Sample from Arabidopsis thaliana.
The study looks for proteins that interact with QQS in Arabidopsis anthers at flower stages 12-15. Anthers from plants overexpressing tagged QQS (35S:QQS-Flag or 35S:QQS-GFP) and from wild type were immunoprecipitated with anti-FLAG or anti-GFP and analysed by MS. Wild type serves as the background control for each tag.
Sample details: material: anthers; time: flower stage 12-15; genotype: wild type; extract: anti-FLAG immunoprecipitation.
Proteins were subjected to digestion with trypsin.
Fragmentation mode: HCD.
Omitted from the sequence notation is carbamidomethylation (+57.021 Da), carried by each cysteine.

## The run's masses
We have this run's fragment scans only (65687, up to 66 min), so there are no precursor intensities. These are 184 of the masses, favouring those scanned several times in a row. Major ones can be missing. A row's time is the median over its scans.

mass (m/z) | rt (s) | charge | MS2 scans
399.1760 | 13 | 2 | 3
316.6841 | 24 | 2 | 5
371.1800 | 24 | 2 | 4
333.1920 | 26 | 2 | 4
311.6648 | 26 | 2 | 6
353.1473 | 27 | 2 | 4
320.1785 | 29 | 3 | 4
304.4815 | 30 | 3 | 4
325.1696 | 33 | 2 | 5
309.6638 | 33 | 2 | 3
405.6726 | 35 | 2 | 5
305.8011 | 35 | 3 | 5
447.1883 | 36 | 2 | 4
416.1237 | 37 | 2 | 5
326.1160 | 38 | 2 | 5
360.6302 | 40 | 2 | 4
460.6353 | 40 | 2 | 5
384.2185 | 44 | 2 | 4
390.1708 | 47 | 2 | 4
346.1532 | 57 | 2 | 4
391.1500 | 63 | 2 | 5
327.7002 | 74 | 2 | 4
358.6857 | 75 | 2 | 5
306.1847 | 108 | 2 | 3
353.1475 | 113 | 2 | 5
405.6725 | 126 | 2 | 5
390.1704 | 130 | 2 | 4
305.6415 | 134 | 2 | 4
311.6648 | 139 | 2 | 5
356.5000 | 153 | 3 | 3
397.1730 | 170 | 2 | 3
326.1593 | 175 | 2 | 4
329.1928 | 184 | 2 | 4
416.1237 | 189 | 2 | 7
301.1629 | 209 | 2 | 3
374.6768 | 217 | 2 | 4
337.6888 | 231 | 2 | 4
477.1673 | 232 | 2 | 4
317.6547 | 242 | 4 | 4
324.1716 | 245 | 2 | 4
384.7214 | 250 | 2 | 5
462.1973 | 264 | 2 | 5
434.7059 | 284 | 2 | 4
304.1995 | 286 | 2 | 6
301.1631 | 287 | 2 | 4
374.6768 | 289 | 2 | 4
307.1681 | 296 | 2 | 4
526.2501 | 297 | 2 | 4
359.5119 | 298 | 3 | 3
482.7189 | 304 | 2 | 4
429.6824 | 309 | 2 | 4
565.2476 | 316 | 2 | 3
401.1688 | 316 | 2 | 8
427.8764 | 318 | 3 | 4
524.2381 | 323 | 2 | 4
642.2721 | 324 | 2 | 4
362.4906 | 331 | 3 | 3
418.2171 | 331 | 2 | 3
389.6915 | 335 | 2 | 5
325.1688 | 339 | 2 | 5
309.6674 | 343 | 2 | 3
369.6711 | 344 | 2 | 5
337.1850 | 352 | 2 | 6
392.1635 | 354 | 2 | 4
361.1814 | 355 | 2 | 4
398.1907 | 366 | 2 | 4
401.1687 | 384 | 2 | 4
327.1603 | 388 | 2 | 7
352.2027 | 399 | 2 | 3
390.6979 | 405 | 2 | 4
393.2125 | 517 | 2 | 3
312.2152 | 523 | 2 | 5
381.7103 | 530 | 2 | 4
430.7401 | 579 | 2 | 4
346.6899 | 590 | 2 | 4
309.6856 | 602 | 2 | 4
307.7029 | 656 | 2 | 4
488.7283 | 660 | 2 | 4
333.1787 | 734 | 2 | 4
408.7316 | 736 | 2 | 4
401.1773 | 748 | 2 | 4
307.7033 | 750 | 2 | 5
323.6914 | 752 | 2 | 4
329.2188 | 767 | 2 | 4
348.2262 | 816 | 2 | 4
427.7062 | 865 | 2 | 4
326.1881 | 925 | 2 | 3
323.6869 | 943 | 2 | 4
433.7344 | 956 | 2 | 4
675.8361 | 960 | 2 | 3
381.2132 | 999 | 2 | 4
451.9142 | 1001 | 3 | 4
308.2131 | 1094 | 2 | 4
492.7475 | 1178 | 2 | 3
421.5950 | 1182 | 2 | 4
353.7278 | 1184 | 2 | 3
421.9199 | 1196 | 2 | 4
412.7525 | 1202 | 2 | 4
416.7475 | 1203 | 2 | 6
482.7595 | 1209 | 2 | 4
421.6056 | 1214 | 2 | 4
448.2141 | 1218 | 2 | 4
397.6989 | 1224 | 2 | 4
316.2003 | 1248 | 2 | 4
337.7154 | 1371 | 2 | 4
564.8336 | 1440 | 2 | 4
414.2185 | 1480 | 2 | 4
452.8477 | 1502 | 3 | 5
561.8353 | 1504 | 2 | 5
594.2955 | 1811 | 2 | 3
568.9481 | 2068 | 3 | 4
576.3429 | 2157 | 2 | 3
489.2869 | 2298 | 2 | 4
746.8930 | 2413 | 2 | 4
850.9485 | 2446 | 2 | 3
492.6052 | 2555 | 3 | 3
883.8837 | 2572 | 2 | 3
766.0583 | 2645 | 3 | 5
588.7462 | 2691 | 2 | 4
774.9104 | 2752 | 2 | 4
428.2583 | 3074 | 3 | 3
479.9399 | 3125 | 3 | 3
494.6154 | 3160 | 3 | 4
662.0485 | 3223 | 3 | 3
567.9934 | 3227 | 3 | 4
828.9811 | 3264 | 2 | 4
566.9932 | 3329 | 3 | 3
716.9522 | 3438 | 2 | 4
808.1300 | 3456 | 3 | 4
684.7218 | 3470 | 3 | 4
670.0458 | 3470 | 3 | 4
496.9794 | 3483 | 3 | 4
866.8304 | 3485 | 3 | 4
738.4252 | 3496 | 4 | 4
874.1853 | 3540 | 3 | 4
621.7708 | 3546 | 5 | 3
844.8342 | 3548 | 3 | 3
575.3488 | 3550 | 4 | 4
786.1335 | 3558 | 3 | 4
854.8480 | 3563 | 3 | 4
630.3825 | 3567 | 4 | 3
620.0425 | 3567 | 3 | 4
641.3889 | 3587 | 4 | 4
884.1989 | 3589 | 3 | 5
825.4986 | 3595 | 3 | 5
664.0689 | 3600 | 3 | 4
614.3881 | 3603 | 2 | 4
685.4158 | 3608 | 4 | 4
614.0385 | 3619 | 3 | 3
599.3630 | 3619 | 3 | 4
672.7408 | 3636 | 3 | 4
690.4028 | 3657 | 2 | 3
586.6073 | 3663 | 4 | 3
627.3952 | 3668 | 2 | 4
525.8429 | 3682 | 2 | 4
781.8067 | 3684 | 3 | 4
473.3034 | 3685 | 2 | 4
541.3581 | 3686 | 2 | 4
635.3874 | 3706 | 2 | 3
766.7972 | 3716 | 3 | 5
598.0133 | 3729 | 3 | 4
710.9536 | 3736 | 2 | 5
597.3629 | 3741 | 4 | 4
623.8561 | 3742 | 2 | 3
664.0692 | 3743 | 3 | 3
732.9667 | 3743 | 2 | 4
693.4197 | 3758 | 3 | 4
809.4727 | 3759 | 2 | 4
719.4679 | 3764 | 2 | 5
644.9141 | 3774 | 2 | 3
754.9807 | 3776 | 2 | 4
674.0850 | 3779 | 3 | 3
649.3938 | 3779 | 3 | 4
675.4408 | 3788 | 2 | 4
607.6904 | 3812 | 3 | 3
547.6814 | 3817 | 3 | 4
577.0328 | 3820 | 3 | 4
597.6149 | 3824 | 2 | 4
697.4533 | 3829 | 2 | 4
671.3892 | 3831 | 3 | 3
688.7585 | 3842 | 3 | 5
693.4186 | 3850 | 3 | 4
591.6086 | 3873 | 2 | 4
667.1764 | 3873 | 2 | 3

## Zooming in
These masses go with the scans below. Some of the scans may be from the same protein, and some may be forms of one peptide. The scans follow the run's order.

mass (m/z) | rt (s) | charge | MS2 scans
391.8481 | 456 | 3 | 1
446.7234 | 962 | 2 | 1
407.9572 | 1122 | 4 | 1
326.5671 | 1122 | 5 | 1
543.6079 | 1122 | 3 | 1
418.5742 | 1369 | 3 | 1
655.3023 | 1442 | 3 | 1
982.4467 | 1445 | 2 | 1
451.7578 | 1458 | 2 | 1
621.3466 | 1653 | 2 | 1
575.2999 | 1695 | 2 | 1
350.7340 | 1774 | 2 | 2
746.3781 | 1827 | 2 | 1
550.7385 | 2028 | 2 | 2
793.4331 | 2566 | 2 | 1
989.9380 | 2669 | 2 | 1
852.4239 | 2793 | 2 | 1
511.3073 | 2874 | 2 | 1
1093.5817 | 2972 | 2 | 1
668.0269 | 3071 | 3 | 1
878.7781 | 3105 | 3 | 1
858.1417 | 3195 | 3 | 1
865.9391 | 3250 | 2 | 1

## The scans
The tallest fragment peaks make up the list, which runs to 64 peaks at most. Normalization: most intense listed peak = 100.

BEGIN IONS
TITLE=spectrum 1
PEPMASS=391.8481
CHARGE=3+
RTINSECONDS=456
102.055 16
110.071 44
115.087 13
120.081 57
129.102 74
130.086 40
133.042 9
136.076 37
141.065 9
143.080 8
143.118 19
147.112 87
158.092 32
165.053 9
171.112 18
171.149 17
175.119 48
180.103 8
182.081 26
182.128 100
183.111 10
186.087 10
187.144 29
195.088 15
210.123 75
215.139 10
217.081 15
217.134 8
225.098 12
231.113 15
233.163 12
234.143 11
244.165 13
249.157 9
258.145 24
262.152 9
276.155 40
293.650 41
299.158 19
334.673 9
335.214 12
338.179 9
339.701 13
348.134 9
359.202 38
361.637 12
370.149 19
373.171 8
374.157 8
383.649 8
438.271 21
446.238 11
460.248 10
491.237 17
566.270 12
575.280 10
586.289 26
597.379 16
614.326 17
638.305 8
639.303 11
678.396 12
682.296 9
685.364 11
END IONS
Best match: TSHLCESPSR
Reliability: leaning
Source protein: Pyruvate dehydrogenase E1 component subunit alpha-2, mitochondrial (IAR4, Q8H1Y0), if the peptide is right
Fragment annotation: imm E = 102.055, imm H = 110.071, imm C(cam) = 133.042, y1-NH3+ = 158.092, y1+ = 175.119, y3++ = 180.103, y2+ = 262.152, y3+ = 359.202, y4+ = 446.238, y5+ = 575.280

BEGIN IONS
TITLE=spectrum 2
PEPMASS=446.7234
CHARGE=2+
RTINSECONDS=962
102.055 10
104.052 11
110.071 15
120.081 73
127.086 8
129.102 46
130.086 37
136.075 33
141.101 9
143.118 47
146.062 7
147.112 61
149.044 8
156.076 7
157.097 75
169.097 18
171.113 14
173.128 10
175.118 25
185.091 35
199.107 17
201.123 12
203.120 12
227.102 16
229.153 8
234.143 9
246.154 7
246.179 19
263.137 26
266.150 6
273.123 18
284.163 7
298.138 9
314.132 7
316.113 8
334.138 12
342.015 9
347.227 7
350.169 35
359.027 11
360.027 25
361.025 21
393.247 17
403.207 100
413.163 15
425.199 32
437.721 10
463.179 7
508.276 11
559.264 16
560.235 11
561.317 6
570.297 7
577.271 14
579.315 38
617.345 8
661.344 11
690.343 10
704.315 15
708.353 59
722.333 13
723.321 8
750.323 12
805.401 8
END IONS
Best match: SPEADFVK
Reliability: confident
Source protein: Glutaredoxin-C4 (GRXC4, Q8LFQ6)
Fragment annotation: imm E = 102.055, imm F = 120.081, y1-H2O+ = 129.102, y1-NH3+ = 130.086, y1+ = 147.112, a2+ = 157.097, b2+ = 185.091, PE-CO internal = 199.107, PE internal = 227.102, y2-NH3+ = 229.153, y2+ = 246.179, PEA internal = 298.138, b3+ = 314.132, EAD internal = 316.113, ADF internal = 334.138, y3+ = 393.247, y7++ = 403.207, PEAD internal = 413.163, prec-H2O++ = 437.721, EADF internal = 463.179, y4+ = 508.276, PEADF internal = 560.235, y5+ = 579.315, y6-H2O+ = 690.343, y6+ = 708.353, y7+ = 805.401

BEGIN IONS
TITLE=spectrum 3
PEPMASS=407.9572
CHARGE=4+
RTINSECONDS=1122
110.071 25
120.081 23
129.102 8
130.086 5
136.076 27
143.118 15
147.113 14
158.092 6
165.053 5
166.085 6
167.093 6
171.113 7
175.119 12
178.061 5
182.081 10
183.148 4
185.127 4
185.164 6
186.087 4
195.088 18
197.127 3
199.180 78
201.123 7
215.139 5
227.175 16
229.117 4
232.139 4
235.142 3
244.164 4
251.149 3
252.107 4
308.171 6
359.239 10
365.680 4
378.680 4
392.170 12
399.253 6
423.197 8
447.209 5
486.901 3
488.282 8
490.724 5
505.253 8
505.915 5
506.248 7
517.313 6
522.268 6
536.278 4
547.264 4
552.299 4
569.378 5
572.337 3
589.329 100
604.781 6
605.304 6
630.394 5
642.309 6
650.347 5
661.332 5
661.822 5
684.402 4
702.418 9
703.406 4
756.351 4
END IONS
Best match: IGHLDLSHNHLCGR
Reliability: confident
Source protein: Leucine-rich repeat (LRR) family protein (At3g20820, Q9LT39)
Fragment annotation: imm H = 110.071, a2+ = 143.118, y1-NH3+ = 158.092, b2+ = 171.113, y1+ = 175.119, y2+ = 232.139, b3+ = 308.171, y6++ = 378.680, y3+ = 392.170, GHLD internal = 423.197, y7++ = 447.209, y12+++ = 486.901, y8++ = 490.724, y4+ = 505.253, y13+++ = 505.915, y13+++ isotope = 506.248, b5+ = 536.278, y9++ = 547.264, y10++ = 604.781, y5+ = 642.309, y11++ = 661.332, y6+ = 756.351

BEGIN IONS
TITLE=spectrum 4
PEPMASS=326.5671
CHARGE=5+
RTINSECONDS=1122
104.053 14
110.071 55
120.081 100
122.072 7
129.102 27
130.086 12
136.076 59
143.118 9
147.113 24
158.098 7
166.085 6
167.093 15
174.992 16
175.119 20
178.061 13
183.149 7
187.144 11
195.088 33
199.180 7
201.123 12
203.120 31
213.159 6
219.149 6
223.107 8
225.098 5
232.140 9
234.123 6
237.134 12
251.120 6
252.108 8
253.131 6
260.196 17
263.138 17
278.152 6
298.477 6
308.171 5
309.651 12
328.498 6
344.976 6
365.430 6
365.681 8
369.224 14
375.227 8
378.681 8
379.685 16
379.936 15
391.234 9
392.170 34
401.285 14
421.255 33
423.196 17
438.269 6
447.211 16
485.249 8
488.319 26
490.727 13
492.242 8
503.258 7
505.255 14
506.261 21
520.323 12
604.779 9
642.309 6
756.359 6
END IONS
The same neutral mass as scan 3, at another charge and at about the same time. The peaks in common include scan 3's y3+, y4+, y5+, y6+, y6++, y7++, y8++ and y10++.
Best match: IGHLDLSHNHLCGR
Reliability: confident
Source protein: Leucine-rich repeat (LRR) family protein (At3g20820, Q9LT39)
Fragment annotation: imm H = 110.071, a2+ = 143.118, y1+ = 175.119, y2+ = 232.140, y4++ = 253.131, y7+++ = 298.477, b3+ = 308.171, y6++ = 378.681, y3+ = 392.170, b4+ = 421.255, GHLD internal = 423.196, y7++ = 447.211, b9-H2O++ = 485.249, y8++ = 490.727, y4+ = 505.255, y10++ = 604.779, y5+ = 642.309, y6+ = 756.359

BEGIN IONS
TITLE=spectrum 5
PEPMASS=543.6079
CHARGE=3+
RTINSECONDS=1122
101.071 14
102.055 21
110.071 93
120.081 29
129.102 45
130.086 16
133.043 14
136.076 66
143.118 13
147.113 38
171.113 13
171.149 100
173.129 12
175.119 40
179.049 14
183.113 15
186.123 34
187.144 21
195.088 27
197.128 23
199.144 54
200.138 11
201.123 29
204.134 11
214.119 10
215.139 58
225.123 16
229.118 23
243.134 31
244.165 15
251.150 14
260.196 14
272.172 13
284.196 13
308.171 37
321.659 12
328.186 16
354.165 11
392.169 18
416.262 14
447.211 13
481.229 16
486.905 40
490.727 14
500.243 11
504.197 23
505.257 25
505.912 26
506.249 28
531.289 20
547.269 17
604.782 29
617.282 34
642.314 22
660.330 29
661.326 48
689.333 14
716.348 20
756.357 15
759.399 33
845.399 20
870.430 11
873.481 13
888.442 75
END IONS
Same neutral mass as scan 3, at another charge and at about the same time. Recurring here: scan 3's y6+, y7++, y8++, y9++, y10++, y11++, y12+++ and y13+++.
Best match: IGHLDLSHNHLCGR
Reliability: confident
Source protein: Leucine-rich repeat (LRR) family protein (At3g20820, Q9LT39)
Fragment annotation: imm H = 110.071, imm C(cam) = 133.043, a2+ = 143.118, b2+ = 171.113, y1+ = 175.119, b3+ = 308.171, y5++ = 321.659, y3+ = 392.169, y7++ = 447.211, y12+++ = 486.905, y8++ = 490.727, y4+ = 505.257, y13+++ = 505.912, y13+++ isotope = 506.249, y9++ = 547.269, y10++ = 604.782, y5+ = 642.314, y11++ = 661.326, y6+ = 756.357

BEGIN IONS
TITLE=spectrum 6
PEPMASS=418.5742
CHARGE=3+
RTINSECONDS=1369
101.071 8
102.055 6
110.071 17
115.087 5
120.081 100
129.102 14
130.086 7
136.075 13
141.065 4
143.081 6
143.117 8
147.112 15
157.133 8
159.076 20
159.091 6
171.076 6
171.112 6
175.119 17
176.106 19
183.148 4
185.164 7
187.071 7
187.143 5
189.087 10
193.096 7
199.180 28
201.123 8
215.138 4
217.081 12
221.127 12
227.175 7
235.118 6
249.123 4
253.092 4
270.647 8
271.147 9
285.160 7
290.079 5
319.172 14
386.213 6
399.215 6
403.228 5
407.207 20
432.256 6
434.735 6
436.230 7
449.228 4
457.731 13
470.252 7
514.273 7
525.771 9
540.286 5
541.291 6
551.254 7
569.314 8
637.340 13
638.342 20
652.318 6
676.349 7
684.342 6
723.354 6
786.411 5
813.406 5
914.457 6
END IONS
Best match: LLLTHDIATEK
Reliability: confident
Source protein: Pyruvate dehydrogenase E1 component subunit alpha-2, mitochondrial (IAR4, Q8H1Y0)
Fragment annotation: imm E = 102.055, imm H = 110.071, y1-H2O+ = 129.102, y1-NH3+ = 130.086, y1+ = 147.112, a2+ = 199.180, b2+ = 227.175, y7++ = 407.207, y8++ = 457.731, y9++ = 514.273, y6+ = 676.349, y7+ = 813.406, y8+ = 914.457
Apparently also in the isolation window: DAQAALDHLSGR, charge 3, m/z 418.54; its peaks: y1+ = 175.119, b2+ = 187.071, y3+ = 319.172, y4+ = 432.256, y5+ = 569.314, y6+ = 684.342

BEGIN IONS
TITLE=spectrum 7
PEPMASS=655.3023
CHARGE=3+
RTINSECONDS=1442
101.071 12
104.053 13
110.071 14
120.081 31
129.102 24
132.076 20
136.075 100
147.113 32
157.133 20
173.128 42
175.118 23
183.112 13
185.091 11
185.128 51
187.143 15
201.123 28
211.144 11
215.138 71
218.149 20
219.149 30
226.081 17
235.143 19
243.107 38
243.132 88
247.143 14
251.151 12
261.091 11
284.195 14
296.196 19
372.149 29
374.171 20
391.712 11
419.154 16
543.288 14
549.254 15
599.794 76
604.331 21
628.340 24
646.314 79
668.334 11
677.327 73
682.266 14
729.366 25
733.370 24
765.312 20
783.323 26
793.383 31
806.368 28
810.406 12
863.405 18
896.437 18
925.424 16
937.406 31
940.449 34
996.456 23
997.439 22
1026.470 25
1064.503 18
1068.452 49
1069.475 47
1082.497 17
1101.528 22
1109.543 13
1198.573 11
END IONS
Best match: HLGGSDDTVDAYESGELAK
Reliability: confident
Source protein: Glutaredoxin-C4 (GRXC4, Q8LFQ6)
Fragment annotation: imm H = 110.071, y1-H2O+ = 129.102, imm Y = 136.075, y1+ = 147.113, y2-NH3+ = 201.123, y2+ = 218.149, b2+ = 251.151, y6+ = 604.331, b7+ = 682.266, y7+ = 733.370, b8-H2O+ = 765.312, b8+ = 783.323, y8+ = 896.437, b10+ = 997.439, y10-H2O+ = 1064.503, b11+ = 1068.452, y10+ = 1082.497

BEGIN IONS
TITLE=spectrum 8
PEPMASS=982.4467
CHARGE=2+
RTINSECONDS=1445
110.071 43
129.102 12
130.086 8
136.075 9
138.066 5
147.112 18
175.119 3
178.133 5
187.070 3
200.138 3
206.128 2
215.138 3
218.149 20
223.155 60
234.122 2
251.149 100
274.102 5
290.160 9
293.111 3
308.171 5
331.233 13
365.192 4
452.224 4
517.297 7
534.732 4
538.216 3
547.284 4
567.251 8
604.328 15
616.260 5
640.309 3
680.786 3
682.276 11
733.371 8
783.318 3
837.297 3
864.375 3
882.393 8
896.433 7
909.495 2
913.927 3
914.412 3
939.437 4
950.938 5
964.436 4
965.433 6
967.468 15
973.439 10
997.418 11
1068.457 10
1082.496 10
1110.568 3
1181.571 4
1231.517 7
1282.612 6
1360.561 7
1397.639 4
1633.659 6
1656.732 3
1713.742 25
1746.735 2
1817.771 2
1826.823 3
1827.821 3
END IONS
Same neutral mass as scan 7, in a different charge state and at about the same time. Recurring here: scan 7's b10+, b11+, y1+, y2+, y6+, y7+, y8+ and y10+.
Best match: HLGGSDDTVDAYESGELAK
Reliability: confident
Source protein: Glutaredoxin-C4 (GRXC4, Q8LFQ6)
Fragment annotation: imm H = 110.071, y1-H2O+ = 129.102, y1-NH3+ = 130.086, imm Y = 136.075, y1+ = 147.112, DA internal = 187.070, y2-H2O+ = 200.138, y2+ = 218.149, a2+ = 223.155, b2+ = 251.149, ESG internal = 274.102, b3-H2O+ = 290.160, YE internal = 293.111, b3+ = 308.171, y3+ = 331.233, b4+ = 365.192, b5+ = 452.224, y5+ = 517.297, b11++ = 534.732, b6+ = 567.251, y6+ = 604.328, b12++ = 616.260, b13++ = 680.786, b7+ = 682.276, y7+ = 733.371, b8+ = 783.318, b9-H2O+ = 864.375, b9+ = 882.393, y8+ = 896.433, y9+ = 967.468, prec-H2O++ = 973.439, b10+ = 997.418, b11+ = 1068.457, y10+ = 1082.496, y11+ = 1181.571, b12+ = 1231.517, y12+ = 1282.612, b13+ = 1360.561, y13+ = 1397.639, b16+ = 1633.659, y16+ = 1656.732, y17+ = 1713.742, b17+ = 1746.735, b18+ = 1817.771, y18+ = 1826.823, y18+ isotope = 1827.821

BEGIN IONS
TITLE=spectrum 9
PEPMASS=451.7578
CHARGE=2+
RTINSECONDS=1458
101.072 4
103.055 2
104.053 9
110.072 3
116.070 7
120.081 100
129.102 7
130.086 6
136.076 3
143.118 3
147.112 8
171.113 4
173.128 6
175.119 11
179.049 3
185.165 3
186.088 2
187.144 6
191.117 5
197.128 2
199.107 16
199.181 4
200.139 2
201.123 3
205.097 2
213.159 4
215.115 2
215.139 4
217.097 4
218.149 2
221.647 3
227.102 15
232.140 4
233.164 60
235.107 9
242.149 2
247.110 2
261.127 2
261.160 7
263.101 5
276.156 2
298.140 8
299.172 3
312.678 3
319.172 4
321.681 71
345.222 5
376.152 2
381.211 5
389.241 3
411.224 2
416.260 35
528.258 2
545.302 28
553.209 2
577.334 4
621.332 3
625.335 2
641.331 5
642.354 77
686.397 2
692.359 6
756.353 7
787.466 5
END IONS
Best match: FIPEAIGR
Reliability: fairly confident
Source protein: Small ribosomal subunit protein eS1z (RPS3AA, Q9CAV0) (or a close relative)
Fragment annotation: imm F = 120.081, IG-CO internal = 143.118, IG internal = 171.113, y1+ = 175.119, PE-CO internal = 199.107, y2-NH3+ = 215.115, PE internal = 227.102, y2+ = 232.140, a2+ = 233.164, AIG internal = 242.149, b2+ = 261.160, PEA internal = 298.140, y6-H2O++ = 312.678, y6++ = 321.681, y3+ = 345.222, IPEA internal = 411.224, y4+ = 416.260, y5+ = 545.302, y6+ = 642.354

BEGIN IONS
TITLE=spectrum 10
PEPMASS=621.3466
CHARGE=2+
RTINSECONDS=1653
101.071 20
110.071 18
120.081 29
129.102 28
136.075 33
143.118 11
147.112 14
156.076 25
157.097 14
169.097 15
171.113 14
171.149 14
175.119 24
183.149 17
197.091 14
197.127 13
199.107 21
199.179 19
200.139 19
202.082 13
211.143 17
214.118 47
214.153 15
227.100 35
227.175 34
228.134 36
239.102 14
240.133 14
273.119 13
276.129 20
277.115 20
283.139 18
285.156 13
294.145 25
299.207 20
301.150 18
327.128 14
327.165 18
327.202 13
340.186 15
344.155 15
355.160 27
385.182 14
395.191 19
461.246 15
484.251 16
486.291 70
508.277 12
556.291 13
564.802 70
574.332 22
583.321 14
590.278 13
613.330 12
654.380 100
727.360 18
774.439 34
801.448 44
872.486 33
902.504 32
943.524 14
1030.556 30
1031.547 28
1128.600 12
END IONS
Best match: IPEQSLLNTAR
Reliability: confident
Source protein: Putative BPI/LBP family protein At1g04970 (At1g04970, Q9MAU5)
Fragment annotation: imm Q = 101.071, y1+ = 175.119, a2+ = 183.149, b2+ = 211.143, b3+ = 340.186, PEQ internal = 355.160, y4+ = 461.246, y10-NH3++ = 556.291, y10++ = 564.802, y5+ = 574.332, y7+ = 774.439, y8+ = 902.504, y9+ = 1031.547, y10+ = 1128.600

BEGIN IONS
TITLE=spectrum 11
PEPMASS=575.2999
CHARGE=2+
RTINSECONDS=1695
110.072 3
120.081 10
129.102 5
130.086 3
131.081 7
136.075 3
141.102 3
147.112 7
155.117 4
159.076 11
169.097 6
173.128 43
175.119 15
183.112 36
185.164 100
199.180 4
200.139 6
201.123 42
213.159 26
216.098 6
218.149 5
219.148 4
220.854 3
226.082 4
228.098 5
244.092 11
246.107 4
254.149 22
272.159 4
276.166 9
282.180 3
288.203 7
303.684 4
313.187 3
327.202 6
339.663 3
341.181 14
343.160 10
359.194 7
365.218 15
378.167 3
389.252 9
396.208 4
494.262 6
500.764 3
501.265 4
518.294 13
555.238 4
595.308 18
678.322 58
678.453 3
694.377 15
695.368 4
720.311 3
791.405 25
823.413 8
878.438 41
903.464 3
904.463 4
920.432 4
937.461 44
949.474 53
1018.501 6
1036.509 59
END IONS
Best match: ISASICELTR
Reliability: confident
Source protein: Leucine-rich repeat (LRR) family protein (At3g20820, Q9LT39)
Fragment annotation: SA-CO internal = 131.081, SA internal = 159.076, a2+ = 173.128, y1+ = 175.119, b2-H2O+ = 183.112, b2+ = 201.123, SAS-H2O internal = 228.098, SAS internal = 246.107, b3-H2O+ = 254.149, b3+ = 272.159, y2+ = 276.166, y5++ = 339.663, b4-H2O+ = 341.181, b4+ = 359.194, y3+ = 389.252, y6++ = 396.208, y4-NH3+ = 501.265, y4+ = 518.294, y5+ = 678.322, y6+ = 791.405, y7+ = 878.438, y8+ = 949.474, y9-H2O+ = 1018.501, y9+ = 1036.509

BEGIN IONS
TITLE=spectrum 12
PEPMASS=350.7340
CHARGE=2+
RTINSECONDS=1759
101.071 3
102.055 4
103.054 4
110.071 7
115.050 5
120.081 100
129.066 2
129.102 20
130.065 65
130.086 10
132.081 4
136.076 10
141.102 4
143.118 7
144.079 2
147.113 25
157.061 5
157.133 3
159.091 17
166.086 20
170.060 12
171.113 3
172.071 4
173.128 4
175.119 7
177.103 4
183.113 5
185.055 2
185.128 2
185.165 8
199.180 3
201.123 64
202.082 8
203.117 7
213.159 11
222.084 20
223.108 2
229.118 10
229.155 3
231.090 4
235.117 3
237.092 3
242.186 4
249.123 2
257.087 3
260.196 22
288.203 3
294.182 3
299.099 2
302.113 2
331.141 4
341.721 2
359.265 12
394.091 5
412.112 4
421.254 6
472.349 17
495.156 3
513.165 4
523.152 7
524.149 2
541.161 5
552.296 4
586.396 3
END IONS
Best match: unknown

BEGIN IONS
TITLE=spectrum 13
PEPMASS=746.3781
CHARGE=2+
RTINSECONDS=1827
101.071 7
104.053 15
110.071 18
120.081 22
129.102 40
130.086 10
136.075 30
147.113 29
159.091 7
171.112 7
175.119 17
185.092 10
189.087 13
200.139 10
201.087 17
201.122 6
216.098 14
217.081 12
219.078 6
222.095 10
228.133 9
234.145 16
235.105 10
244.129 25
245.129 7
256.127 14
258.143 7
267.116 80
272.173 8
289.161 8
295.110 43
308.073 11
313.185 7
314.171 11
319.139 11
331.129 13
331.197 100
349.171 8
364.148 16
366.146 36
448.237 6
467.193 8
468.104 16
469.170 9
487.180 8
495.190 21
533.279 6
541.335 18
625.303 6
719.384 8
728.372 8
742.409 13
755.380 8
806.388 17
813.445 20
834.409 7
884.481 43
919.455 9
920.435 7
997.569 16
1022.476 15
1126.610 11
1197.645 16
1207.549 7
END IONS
Best match: MYAEIAASNPIPSK
Reliability: confident
Source protein: Long chain acyl-CoA synthetase 7, peroxisomal (LACS7, Q8LKS5)
Fragment annotation: imm M = 104.053, y1-H2O+ = 129.102, y1-NH3+ = 130.086, imm Y = 136.075, y1+ = 147.113, PS internal = 185.092, AE internal = 201.087, y2+ = 234.145, YA internal = 235.105, a2+ = 267.116, b2+ = 295.110, y3-H2O+ = 313.185, y3-NH3+ = 314.171, y3+ = 331.197, YAE internal = 364.148, b3+ = 366.146, a4+ = 467.193, b4+ = 495.190, y5+ = 541.335, y7+ = 742.409, y8+ = 813.445, y9+ = 884.481, y10+ = 997.569, y11+ = 1126.610, y12+ = 1197.645

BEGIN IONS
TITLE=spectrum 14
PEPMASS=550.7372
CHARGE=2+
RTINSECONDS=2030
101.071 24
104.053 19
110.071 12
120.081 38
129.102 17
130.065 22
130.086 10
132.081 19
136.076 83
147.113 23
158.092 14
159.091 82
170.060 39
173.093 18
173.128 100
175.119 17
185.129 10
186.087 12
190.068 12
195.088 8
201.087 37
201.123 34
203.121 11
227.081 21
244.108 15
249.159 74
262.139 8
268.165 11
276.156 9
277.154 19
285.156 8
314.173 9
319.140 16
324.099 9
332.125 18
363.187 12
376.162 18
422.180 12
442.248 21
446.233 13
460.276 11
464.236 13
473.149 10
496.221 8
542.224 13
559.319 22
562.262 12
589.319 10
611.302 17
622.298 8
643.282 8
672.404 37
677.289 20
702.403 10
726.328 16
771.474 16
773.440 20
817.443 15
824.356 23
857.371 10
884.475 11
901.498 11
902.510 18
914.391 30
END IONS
Best match: WGMDFTTDK
Reliability: confident
Source protein: Small ribosomal subunit protein eS1z (RPS3AA, Q9CAV0) (or a close relative)
Fragment annotation: imm M = 104.053, imm F = 120.081, y1-H2O+ = 129.102, y1-NH3+ = 130.086, y1+ = 147.113, imm W = 159.091, b2+ = 244.108, y2+ = 262.139, y3+ = 363.187, y4+ = 464.236, prec-NH3++ = 542.224, y5+ = 611.302, y6+ = 726.328, y7+ = 857.371, y8+ = 914.391

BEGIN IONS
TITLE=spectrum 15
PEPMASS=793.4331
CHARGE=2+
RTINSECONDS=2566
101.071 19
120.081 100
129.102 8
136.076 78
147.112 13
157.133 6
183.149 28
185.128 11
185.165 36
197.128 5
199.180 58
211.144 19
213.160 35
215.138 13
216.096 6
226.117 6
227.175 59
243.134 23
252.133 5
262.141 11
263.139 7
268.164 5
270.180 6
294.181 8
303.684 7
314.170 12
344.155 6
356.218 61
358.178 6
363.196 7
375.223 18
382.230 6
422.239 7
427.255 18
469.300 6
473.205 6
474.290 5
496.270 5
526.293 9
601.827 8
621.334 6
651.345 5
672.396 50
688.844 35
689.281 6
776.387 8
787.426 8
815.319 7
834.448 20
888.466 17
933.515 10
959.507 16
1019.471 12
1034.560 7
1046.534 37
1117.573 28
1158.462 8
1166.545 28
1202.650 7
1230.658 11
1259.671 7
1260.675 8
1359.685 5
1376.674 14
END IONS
Best match: LLELASATDPTVLDK
Reliability: fairly confident
Source protein: Protein THYLAKOID FORMATION 1, chloroplastic (THF1, Q9SKT0)
Fragment annotation: y1-H2O+ = 129.102, y1+ = 147.112, a2+ = 199.180, b2+ = 227.175, y2+ = 262.141, ELA internal = 314.170, b3+ = 356.218, y3+ = 375.223, LELA internal = 427.255, b4+ = 469.300, y4+ = 474.290, y6+ = 672.396, y7+ = 787.426, y8+ = 888.466, y9+ = 959.507, y10+ = 1046.534, y11+ = 1117.573, y12+ = 1230.658, y13+ = 1359.685

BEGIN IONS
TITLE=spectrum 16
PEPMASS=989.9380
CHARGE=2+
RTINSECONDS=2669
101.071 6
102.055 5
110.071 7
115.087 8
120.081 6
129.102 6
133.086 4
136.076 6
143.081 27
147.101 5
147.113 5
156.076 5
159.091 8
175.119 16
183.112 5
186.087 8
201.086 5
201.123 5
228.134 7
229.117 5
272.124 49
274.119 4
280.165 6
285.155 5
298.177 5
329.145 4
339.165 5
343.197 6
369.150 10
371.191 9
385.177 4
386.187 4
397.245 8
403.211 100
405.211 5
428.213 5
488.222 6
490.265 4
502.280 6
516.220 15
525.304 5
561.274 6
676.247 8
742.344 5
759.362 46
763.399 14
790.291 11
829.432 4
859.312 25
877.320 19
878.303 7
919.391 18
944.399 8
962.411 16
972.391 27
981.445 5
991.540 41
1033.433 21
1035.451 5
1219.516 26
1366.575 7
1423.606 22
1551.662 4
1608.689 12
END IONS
Best match: AAEVGQGFWNCPCVPMR
Reliability: confident
Source protein: Ferredoxin-thioredoxin reductase catalytic chain, chloroplastic (FTRC, Q9SJ89)
Fragment annotation: imm Q = 101.071, imm E = 102.055, a2+ = 115.087, imm F = 120.081, b2+ = 143.081, imm W = 159.091, y1+ = 175.119, GQ internal = 186.087, AE internal = 201.086, EV-CO internal = 201.123, EV internal = 229.117, b3+ = 272.124, VGQ internal = 285.155, a4+ = 343.197, b4+ = 371.191, y3-NH3+ = 386.187, y3+ = 403.211, b5+ = 428.213, y4+ = 502.280, b8-H2O+ = 742.344, y6+ = 759.362, y7+ = 919.391, y8+ = 1033.433, y9+ = 1219.516, y10+ = 1366.575, y11+ = 1423.606, y12+ = 1551.662, y13+ = 1608.689

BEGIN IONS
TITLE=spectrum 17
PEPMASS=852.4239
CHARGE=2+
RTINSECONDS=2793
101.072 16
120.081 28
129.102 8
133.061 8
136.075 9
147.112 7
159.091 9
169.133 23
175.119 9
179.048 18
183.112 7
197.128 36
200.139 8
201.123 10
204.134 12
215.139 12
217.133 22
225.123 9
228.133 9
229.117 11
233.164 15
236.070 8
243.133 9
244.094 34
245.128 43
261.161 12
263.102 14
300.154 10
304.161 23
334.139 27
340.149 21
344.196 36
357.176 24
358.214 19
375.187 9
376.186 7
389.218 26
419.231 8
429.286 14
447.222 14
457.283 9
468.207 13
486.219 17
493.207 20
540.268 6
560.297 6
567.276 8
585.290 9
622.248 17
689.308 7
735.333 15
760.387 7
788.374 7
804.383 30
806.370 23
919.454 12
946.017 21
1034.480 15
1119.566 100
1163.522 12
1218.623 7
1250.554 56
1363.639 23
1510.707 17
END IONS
Best match: ELDQVPYVVELDER
Reliability: fairly confident
Source protein: Glutaredoxin-C4 (GRXC4, Q8LFQ6)
Fragment annotation: imm Y = 136.075, y1+ = 175.119, a2+ = 215.139, b2-H2O+ = 225.123, b2+ = 243.133, y2+ = 304.161, b3-H2O+ = 340.149, LDQ internal = 357.176, b4-H2O+ = 468.207, b4+ = 486.219, y9++ = 560.297, b5-H2O+ = 567.276, b5+ = 585.290, y6+ = 760.387, y9+ = 1119.566, y10+ = 1218.623

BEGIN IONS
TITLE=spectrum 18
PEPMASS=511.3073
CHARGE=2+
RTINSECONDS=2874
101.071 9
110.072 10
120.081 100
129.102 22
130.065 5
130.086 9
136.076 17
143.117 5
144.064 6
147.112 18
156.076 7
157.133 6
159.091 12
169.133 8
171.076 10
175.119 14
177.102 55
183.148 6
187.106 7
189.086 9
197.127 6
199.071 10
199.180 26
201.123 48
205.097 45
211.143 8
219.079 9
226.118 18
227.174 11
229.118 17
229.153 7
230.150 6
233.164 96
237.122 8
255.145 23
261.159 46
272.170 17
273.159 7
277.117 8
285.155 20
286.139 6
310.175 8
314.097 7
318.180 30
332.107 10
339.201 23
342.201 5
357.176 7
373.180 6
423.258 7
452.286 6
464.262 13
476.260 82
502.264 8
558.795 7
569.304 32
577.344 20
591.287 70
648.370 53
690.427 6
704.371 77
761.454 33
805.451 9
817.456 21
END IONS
Best match: FIIPQLYK
Reliability: fairly confident
Source protein: Putative BPI/LBP family protein At1g04970 (At1g04970, Q9MAU5)
Fragment annotation: imm Q = 101.071, imm F = 120.081, y1-H2O+ = 129.102, y1-NH3+ = 130.086, imm Y = 136.076, y1+ = 147.112, a2+ = 233.164, b2+ = 261.159, y2+ = 310.175, IPQ internal = 339.201, y3+ = 423.258, IIPQ internal = 452.286, PQLY internal = 502.264, y5+ = 648.370, y6+ = 761.454

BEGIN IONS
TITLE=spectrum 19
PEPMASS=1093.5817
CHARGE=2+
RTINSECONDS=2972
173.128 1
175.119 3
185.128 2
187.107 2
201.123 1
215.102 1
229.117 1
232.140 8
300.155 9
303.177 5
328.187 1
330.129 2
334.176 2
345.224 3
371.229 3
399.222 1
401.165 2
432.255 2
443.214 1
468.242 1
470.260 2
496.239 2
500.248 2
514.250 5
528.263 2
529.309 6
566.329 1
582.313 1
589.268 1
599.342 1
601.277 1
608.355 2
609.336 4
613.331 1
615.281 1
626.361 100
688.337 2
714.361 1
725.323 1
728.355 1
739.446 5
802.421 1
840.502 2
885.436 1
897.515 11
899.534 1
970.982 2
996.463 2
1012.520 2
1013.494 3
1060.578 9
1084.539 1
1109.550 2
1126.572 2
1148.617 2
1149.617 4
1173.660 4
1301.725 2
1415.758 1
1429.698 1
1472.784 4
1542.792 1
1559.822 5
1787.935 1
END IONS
Best match: LADVDLSGNQLYGTIPPSLGR
Reliability: confident
Source protein: Leucine-rich repeat (LRR) family protein (At3g20820, Q9LT39)
Fragment annotation: LS-CO internal = 173.128, y1+ = 175.119, b2+ = 185.128, DV-CO internal = 187.107, LS internal = 201.123, DV internal = 215.102, DL internal = 229.117, y2+ = 232.140, b3+ = 300.155, VDL internal = 328.187, DVD internal = 330.129, y3+ = 345.224, a4+ = 371.229, b4+ = 399.222, ADVD internal = 401.165, y4+ = 432.255, DVDL internal = 443.214, b5-H2O+ = 496.239, b5+ = 514.250, y5+ = 529.309, y6-H2O+ = 608.355, y6+ = 626.361, b7+ = 714.361, y7+ = 739.446, b9+ = 885.436, y9+ = 897.515, b10-NH3+ = 996.463, b10+ = 1013.494, y10+ = 1060.578, b11-NH3+ = 1109.550, b11+ = 1126.572, y11+ = 1173.660, y12+ = 1301.725, y13+ = 1415.758, b14-H2O+ = 1429.698, y14+ = 1472.784, b15-H2O+ = 1542.792, y15+ = 1559.822, y17+ = 1787.935
Apparently also in the isolation window: YGLLCGSDGLPHLIVNGDQR, charge 2, m/z 1092.55; its peaks: y2+ = 303.177, b3+ = 334.176, y5+ = 589.268, y6+ = 688.337, y10+ = 1148.617

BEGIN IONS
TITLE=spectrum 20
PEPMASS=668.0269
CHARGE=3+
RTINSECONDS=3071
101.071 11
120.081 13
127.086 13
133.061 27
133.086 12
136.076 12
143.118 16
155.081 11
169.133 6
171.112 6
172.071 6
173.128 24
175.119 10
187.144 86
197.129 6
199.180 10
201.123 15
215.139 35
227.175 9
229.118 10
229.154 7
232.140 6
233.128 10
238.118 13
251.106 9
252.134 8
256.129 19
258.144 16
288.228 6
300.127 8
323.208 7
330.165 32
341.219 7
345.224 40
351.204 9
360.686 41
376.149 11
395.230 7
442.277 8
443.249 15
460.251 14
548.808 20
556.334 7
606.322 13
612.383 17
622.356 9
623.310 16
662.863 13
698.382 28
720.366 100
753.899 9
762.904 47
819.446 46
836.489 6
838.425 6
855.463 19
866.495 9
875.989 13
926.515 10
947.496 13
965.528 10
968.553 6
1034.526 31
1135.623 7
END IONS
Best match: TLDLIGNQISGGIPYDIGR
Reliability: confident
Source protein: Leucine-rich repeat (LRR) family protein (At3g20820, Q9LT39)
Fragment annotation: imm Q = 101.071, imm Y = 136.076, IG-CO internal = 143.118, IG internal = 171.112, GN internal = 172.071, IS-CO internal = 173.128, y1+ = 175.119, a2+ = 187.144, b2-H2O+ = 197.129, LI-CO internal = 199.180, IS internal = 201.123, b2+ = 215.139, LI internal = 227.175, LD internal = 229.118, y2+ = 232.140, ISG internal = 258.144, b3+ = 330.165, y3+ = 345.224, y6++ = 360.686, PYD internal = 376.149, b4+ = 443.249, y4+ = 460.251, b5+ = 556.334, y5+ = 623.310, y6+ = 720.366, b8-NH3+ = 838.425, b8+ = 855.463, y9+ = 947.496, y10+ = 1034.526

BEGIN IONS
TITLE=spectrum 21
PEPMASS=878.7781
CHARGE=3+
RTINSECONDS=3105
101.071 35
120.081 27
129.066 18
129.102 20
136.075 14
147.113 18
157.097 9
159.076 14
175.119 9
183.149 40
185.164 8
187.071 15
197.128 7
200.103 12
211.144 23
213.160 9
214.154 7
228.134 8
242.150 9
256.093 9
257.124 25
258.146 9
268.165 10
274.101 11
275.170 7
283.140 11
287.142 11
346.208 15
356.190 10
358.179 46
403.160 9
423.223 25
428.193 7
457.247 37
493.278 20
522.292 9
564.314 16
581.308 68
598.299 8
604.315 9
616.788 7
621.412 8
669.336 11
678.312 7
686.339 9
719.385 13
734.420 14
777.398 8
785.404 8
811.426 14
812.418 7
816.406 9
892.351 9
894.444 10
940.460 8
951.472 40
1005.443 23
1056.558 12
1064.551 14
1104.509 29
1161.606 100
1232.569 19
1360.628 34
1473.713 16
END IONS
Best match: DASFYGGHGIVGAQIPLGCGLAFAQK
Reliability: confident
Source protein: Pyruvate dehydrogenase E1 component subunit alpha-2, mitochondrial (IAR4, Q8H1Y0)
Fragment annotation: imm Q = 101.071, imm F = 120.081, GA internal = 129.066, y1-H2O+ = 129.102, imm Y = 136.075, y1+ = 147.113, VG internal = 157.097, a2+ = 159.076, IP-CO internal = 183.149, IV-CO internal = 185.164, b2+ = 187.071, AQ internal = 200.103, IP internal = 211.144, IV internal = 213.160, QI-CO internal = 214.154, VGA internal = 228.134, QI internal = 242.150, b3-H2O+ = 256.093, GAQ internal = 257.124, y2-NH3+ = 258.146, PLG internal = 268.165, b3+ = 274.101, y2+ = 275.170, y3+ = 346.208, VGAQ internal = 356.190, b4-H2O+ = 403.160, PLGC internal = 428.193, y4+ = 493.278, y5+ = 564.314, y11++ = 581.308, PLGCGL internal = 598.299, b13++ = 616.788, y7+ = 734.420, b9+ = 892.351, y8+ = 894.444, y9+ = 951.472, b10+ = 1005.443, y10+ = 1064.551, b11+ = 1104.509, y11+ = 1161.606, b13+ = 1232.569, b14+ = 1360.628, b15+ = 1473.713

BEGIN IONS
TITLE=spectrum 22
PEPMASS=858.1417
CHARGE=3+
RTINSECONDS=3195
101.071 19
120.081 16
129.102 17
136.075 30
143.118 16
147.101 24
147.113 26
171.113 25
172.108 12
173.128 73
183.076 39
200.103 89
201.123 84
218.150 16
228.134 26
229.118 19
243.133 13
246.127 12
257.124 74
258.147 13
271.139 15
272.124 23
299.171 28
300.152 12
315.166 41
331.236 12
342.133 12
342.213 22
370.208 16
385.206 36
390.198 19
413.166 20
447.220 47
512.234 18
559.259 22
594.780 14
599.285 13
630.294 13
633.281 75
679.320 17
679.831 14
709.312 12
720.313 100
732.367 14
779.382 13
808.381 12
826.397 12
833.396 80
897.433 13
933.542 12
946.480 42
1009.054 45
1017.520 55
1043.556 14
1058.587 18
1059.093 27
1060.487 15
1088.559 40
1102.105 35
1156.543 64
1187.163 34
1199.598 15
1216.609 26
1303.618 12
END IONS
Best match: AQGLSVGSSLVEEDKLELATTLLAK
Reliability: fairly confident
Source protein: Phosphoglycerate kinase 2, chloroplastic (At1g56190, P50318)
Fragment annotation: imm Q = 101.071, y1-H2O+ = 129.102, y1+ = 147.113, a2+ = 172.108, b2-NH3+ = 183.076, b2+ = 200.103, y2-NH3+ = 201.123, y2+ = 218.150, b3+ = 257.124, GLS internal = 258.147, QGL internal = 299.171, y3+ = 331.236, a4+ = 342.213, b4+ = 370.208, y19++ = 1009.054, y20++ = 1058.587, y20++ isotope = 1059.093, y21++ = 1102.105, y23++ = 1187.163
Apparently also in the isolation window: SINPDEAVAYGAAVQAAILSGEGNEK, charge 3, m/z 858.76; its peaks: b3+ = 315.166, y3+ = 390.198, y4+ = 447.220, y6+ = 633.281, y7+ = 720.313, b8+ = 826.397, y8+ = 833.396, b9+ = 897.433, y9+ = 946.480, y10+ = 1017.520, b10+ = 1060.487, y11+ = 1088.559, y12+ = 1216.609

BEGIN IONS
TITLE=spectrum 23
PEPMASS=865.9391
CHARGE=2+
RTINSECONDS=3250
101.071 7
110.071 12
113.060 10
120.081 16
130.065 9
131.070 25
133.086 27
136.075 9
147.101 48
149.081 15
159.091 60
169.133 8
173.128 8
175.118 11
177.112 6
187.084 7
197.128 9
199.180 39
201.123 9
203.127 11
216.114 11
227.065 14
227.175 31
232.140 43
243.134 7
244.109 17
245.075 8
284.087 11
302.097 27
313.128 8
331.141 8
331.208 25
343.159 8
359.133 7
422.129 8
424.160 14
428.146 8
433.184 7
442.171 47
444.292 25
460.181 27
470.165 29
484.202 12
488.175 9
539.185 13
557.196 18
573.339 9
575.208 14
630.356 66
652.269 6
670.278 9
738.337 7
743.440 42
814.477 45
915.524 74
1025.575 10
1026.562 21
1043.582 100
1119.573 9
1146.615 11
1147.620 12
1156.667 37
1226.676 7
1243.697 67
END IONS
Best match: EDGWSIQTALGEIVGR
Reliability: confident
Source protein: Glutaredoxin-C4 (GRXC4, Q8LFQ6)
Fragment annotation: imm Q = 101.071, imm W = 159.091, SI-CO internal = 173.128, y1+ = 175.118, SI internal = 201.123, GW-CO internal = 216.114, b2-H2O+ = 227.065, y2+ = 232.140, EI internal = 243.134, GW internal = 244.109, b2+ = 245.075, b3-H2O+ = 284.087, b3+ = 302.097, GWS-H2O internal = 313.128, GWS internal = 331.141, y3+ = 331.208, DGW internal = 359.133, y4+ = 444.292, a4+ = 460.181, b4-H2O+ = 470.165, b4+ = 488.175, b5-H2O+ = 557.196, y5+ = 573.339, b5+ = 575.208, y6+ = 630.356, b6-H2O+ = 670.278, y7+ = 743.440, y8+ = 814.477, y9+ = 915.524, y10-H2O+ = 1025.575, y10-NH3+ = 1026.562, y10+ = 1043.582, y11+ = 1156.667, y12-NH3+ = 1226.676, y12+ = 1243.697

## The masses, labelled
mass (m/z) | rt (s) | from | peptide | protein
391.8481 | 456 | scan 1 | TSHLCESPSR (uncertain) | IAR4, if the peptide is right
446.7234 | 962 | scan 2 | SPEADFVK | GRXC4
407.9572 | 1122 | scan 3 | IGHLDLSHNHLCGR | Leucine-rich repeat (LRR) family protein (Q9LT39)
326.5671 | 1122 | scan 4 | IGHLDLSHNHLCGR | Leucine-rich repeat (LRR) family protein (Q9LT39)
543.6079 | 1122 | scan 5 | IGHLDLSHNHLCGR | Leucine-rich repeat (LRR) family protein (Q9LT39)
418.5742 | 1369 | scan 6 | LLLTHDIATEK | IAR4
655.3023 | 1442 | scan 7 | HLGGSDDTVDAYESGELAK | GRXC4
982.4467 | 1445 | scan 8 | HLGGSDDTVDAYESGELAK | GRXC4
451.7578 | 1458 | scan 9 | FIPEAIGR | RPS3AA (or a close relative)
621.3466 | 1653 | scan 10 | IPEQSLLNTAR | At1g04970
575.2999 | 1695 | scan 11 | ISASICELTR | Leucine-rich repeat (LRR) family protein (Q9LT39)
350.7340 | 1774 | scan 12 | not assigned | -
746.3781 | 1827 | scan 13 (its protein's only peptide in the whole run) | MYAEIAASNPIPSK | LACS7 (rests on one peptide)
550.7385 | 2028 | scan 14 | WGMDFTTDK | RPS3AA (or a close relative)
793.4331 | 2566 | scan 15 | LLELASATDPTVLDK | THF1
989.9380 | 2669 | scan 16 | AAEVGQGFWNCPCVPMR | FTRC
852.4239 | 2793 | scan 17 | ELDQVPYVVELDER | GRXC4
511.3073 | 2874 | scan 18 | FIIPQLYK | At1g04970
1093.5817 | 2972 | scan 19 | LADVDLSGNQLYGTIPPSLGR | Leucine-rich repeat (LRR) family protein (Q9LT39)
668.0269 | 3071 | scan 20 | TLDLIGNQISGGIPYDIGR | Leucine-rich repeat (LRR) family protein (Q9LT39)
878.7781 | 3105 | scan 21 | DASFYGGHGIVGAQIPLGCGLAFAQK | IAR4
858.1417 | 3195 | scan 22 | AQGLSVGSSLVEEDKLELATTLLAK | At1g56190
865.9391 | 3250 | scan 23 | EDGWSIQTALGEIVGR | GRXC4

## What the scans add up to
- Scans 2, 7, 8, 17 and 23: 4 peptides of Glutaredoxin-C4 (GRXC4, Q8LFQ6). These scans cover residues 29-36, 64-93 and 105-123 of its 135 residues.
- Scans 3, 4, 5, 11, 19 and 20: 4 peptides of Leucine-rich repeat (LRR) family protein (At3g20820, Q9LT39). These scans cover residues 94-103, 131-149, 225-245 and 320-333 of its 365 residues.
- Scans 6 and 21: 2 peptides of Pyruvate dehydrogenase E1 component subunit alpha-2, mitochondrial (IAR4, Q8H1Y0). These scans cover residues 161-186 and 326-336 of its 393 residues. Scan 1 may belong here too.
- Scans 9 and 14: 2 peptides of Small ribosomal subunit protein eS1z (RPS3AA, Q9CAV0). These scans cover residues 101-109 and 188-195 of its 262 residues. Each could also come from a close relative.
- Scans 10 and 18: 2 peptides of Putative BPI/LBP family protein At1g04970 (At1g04970, Q9MAU5). These scans cover residues 311-321 and 324-331 of its 488 residues.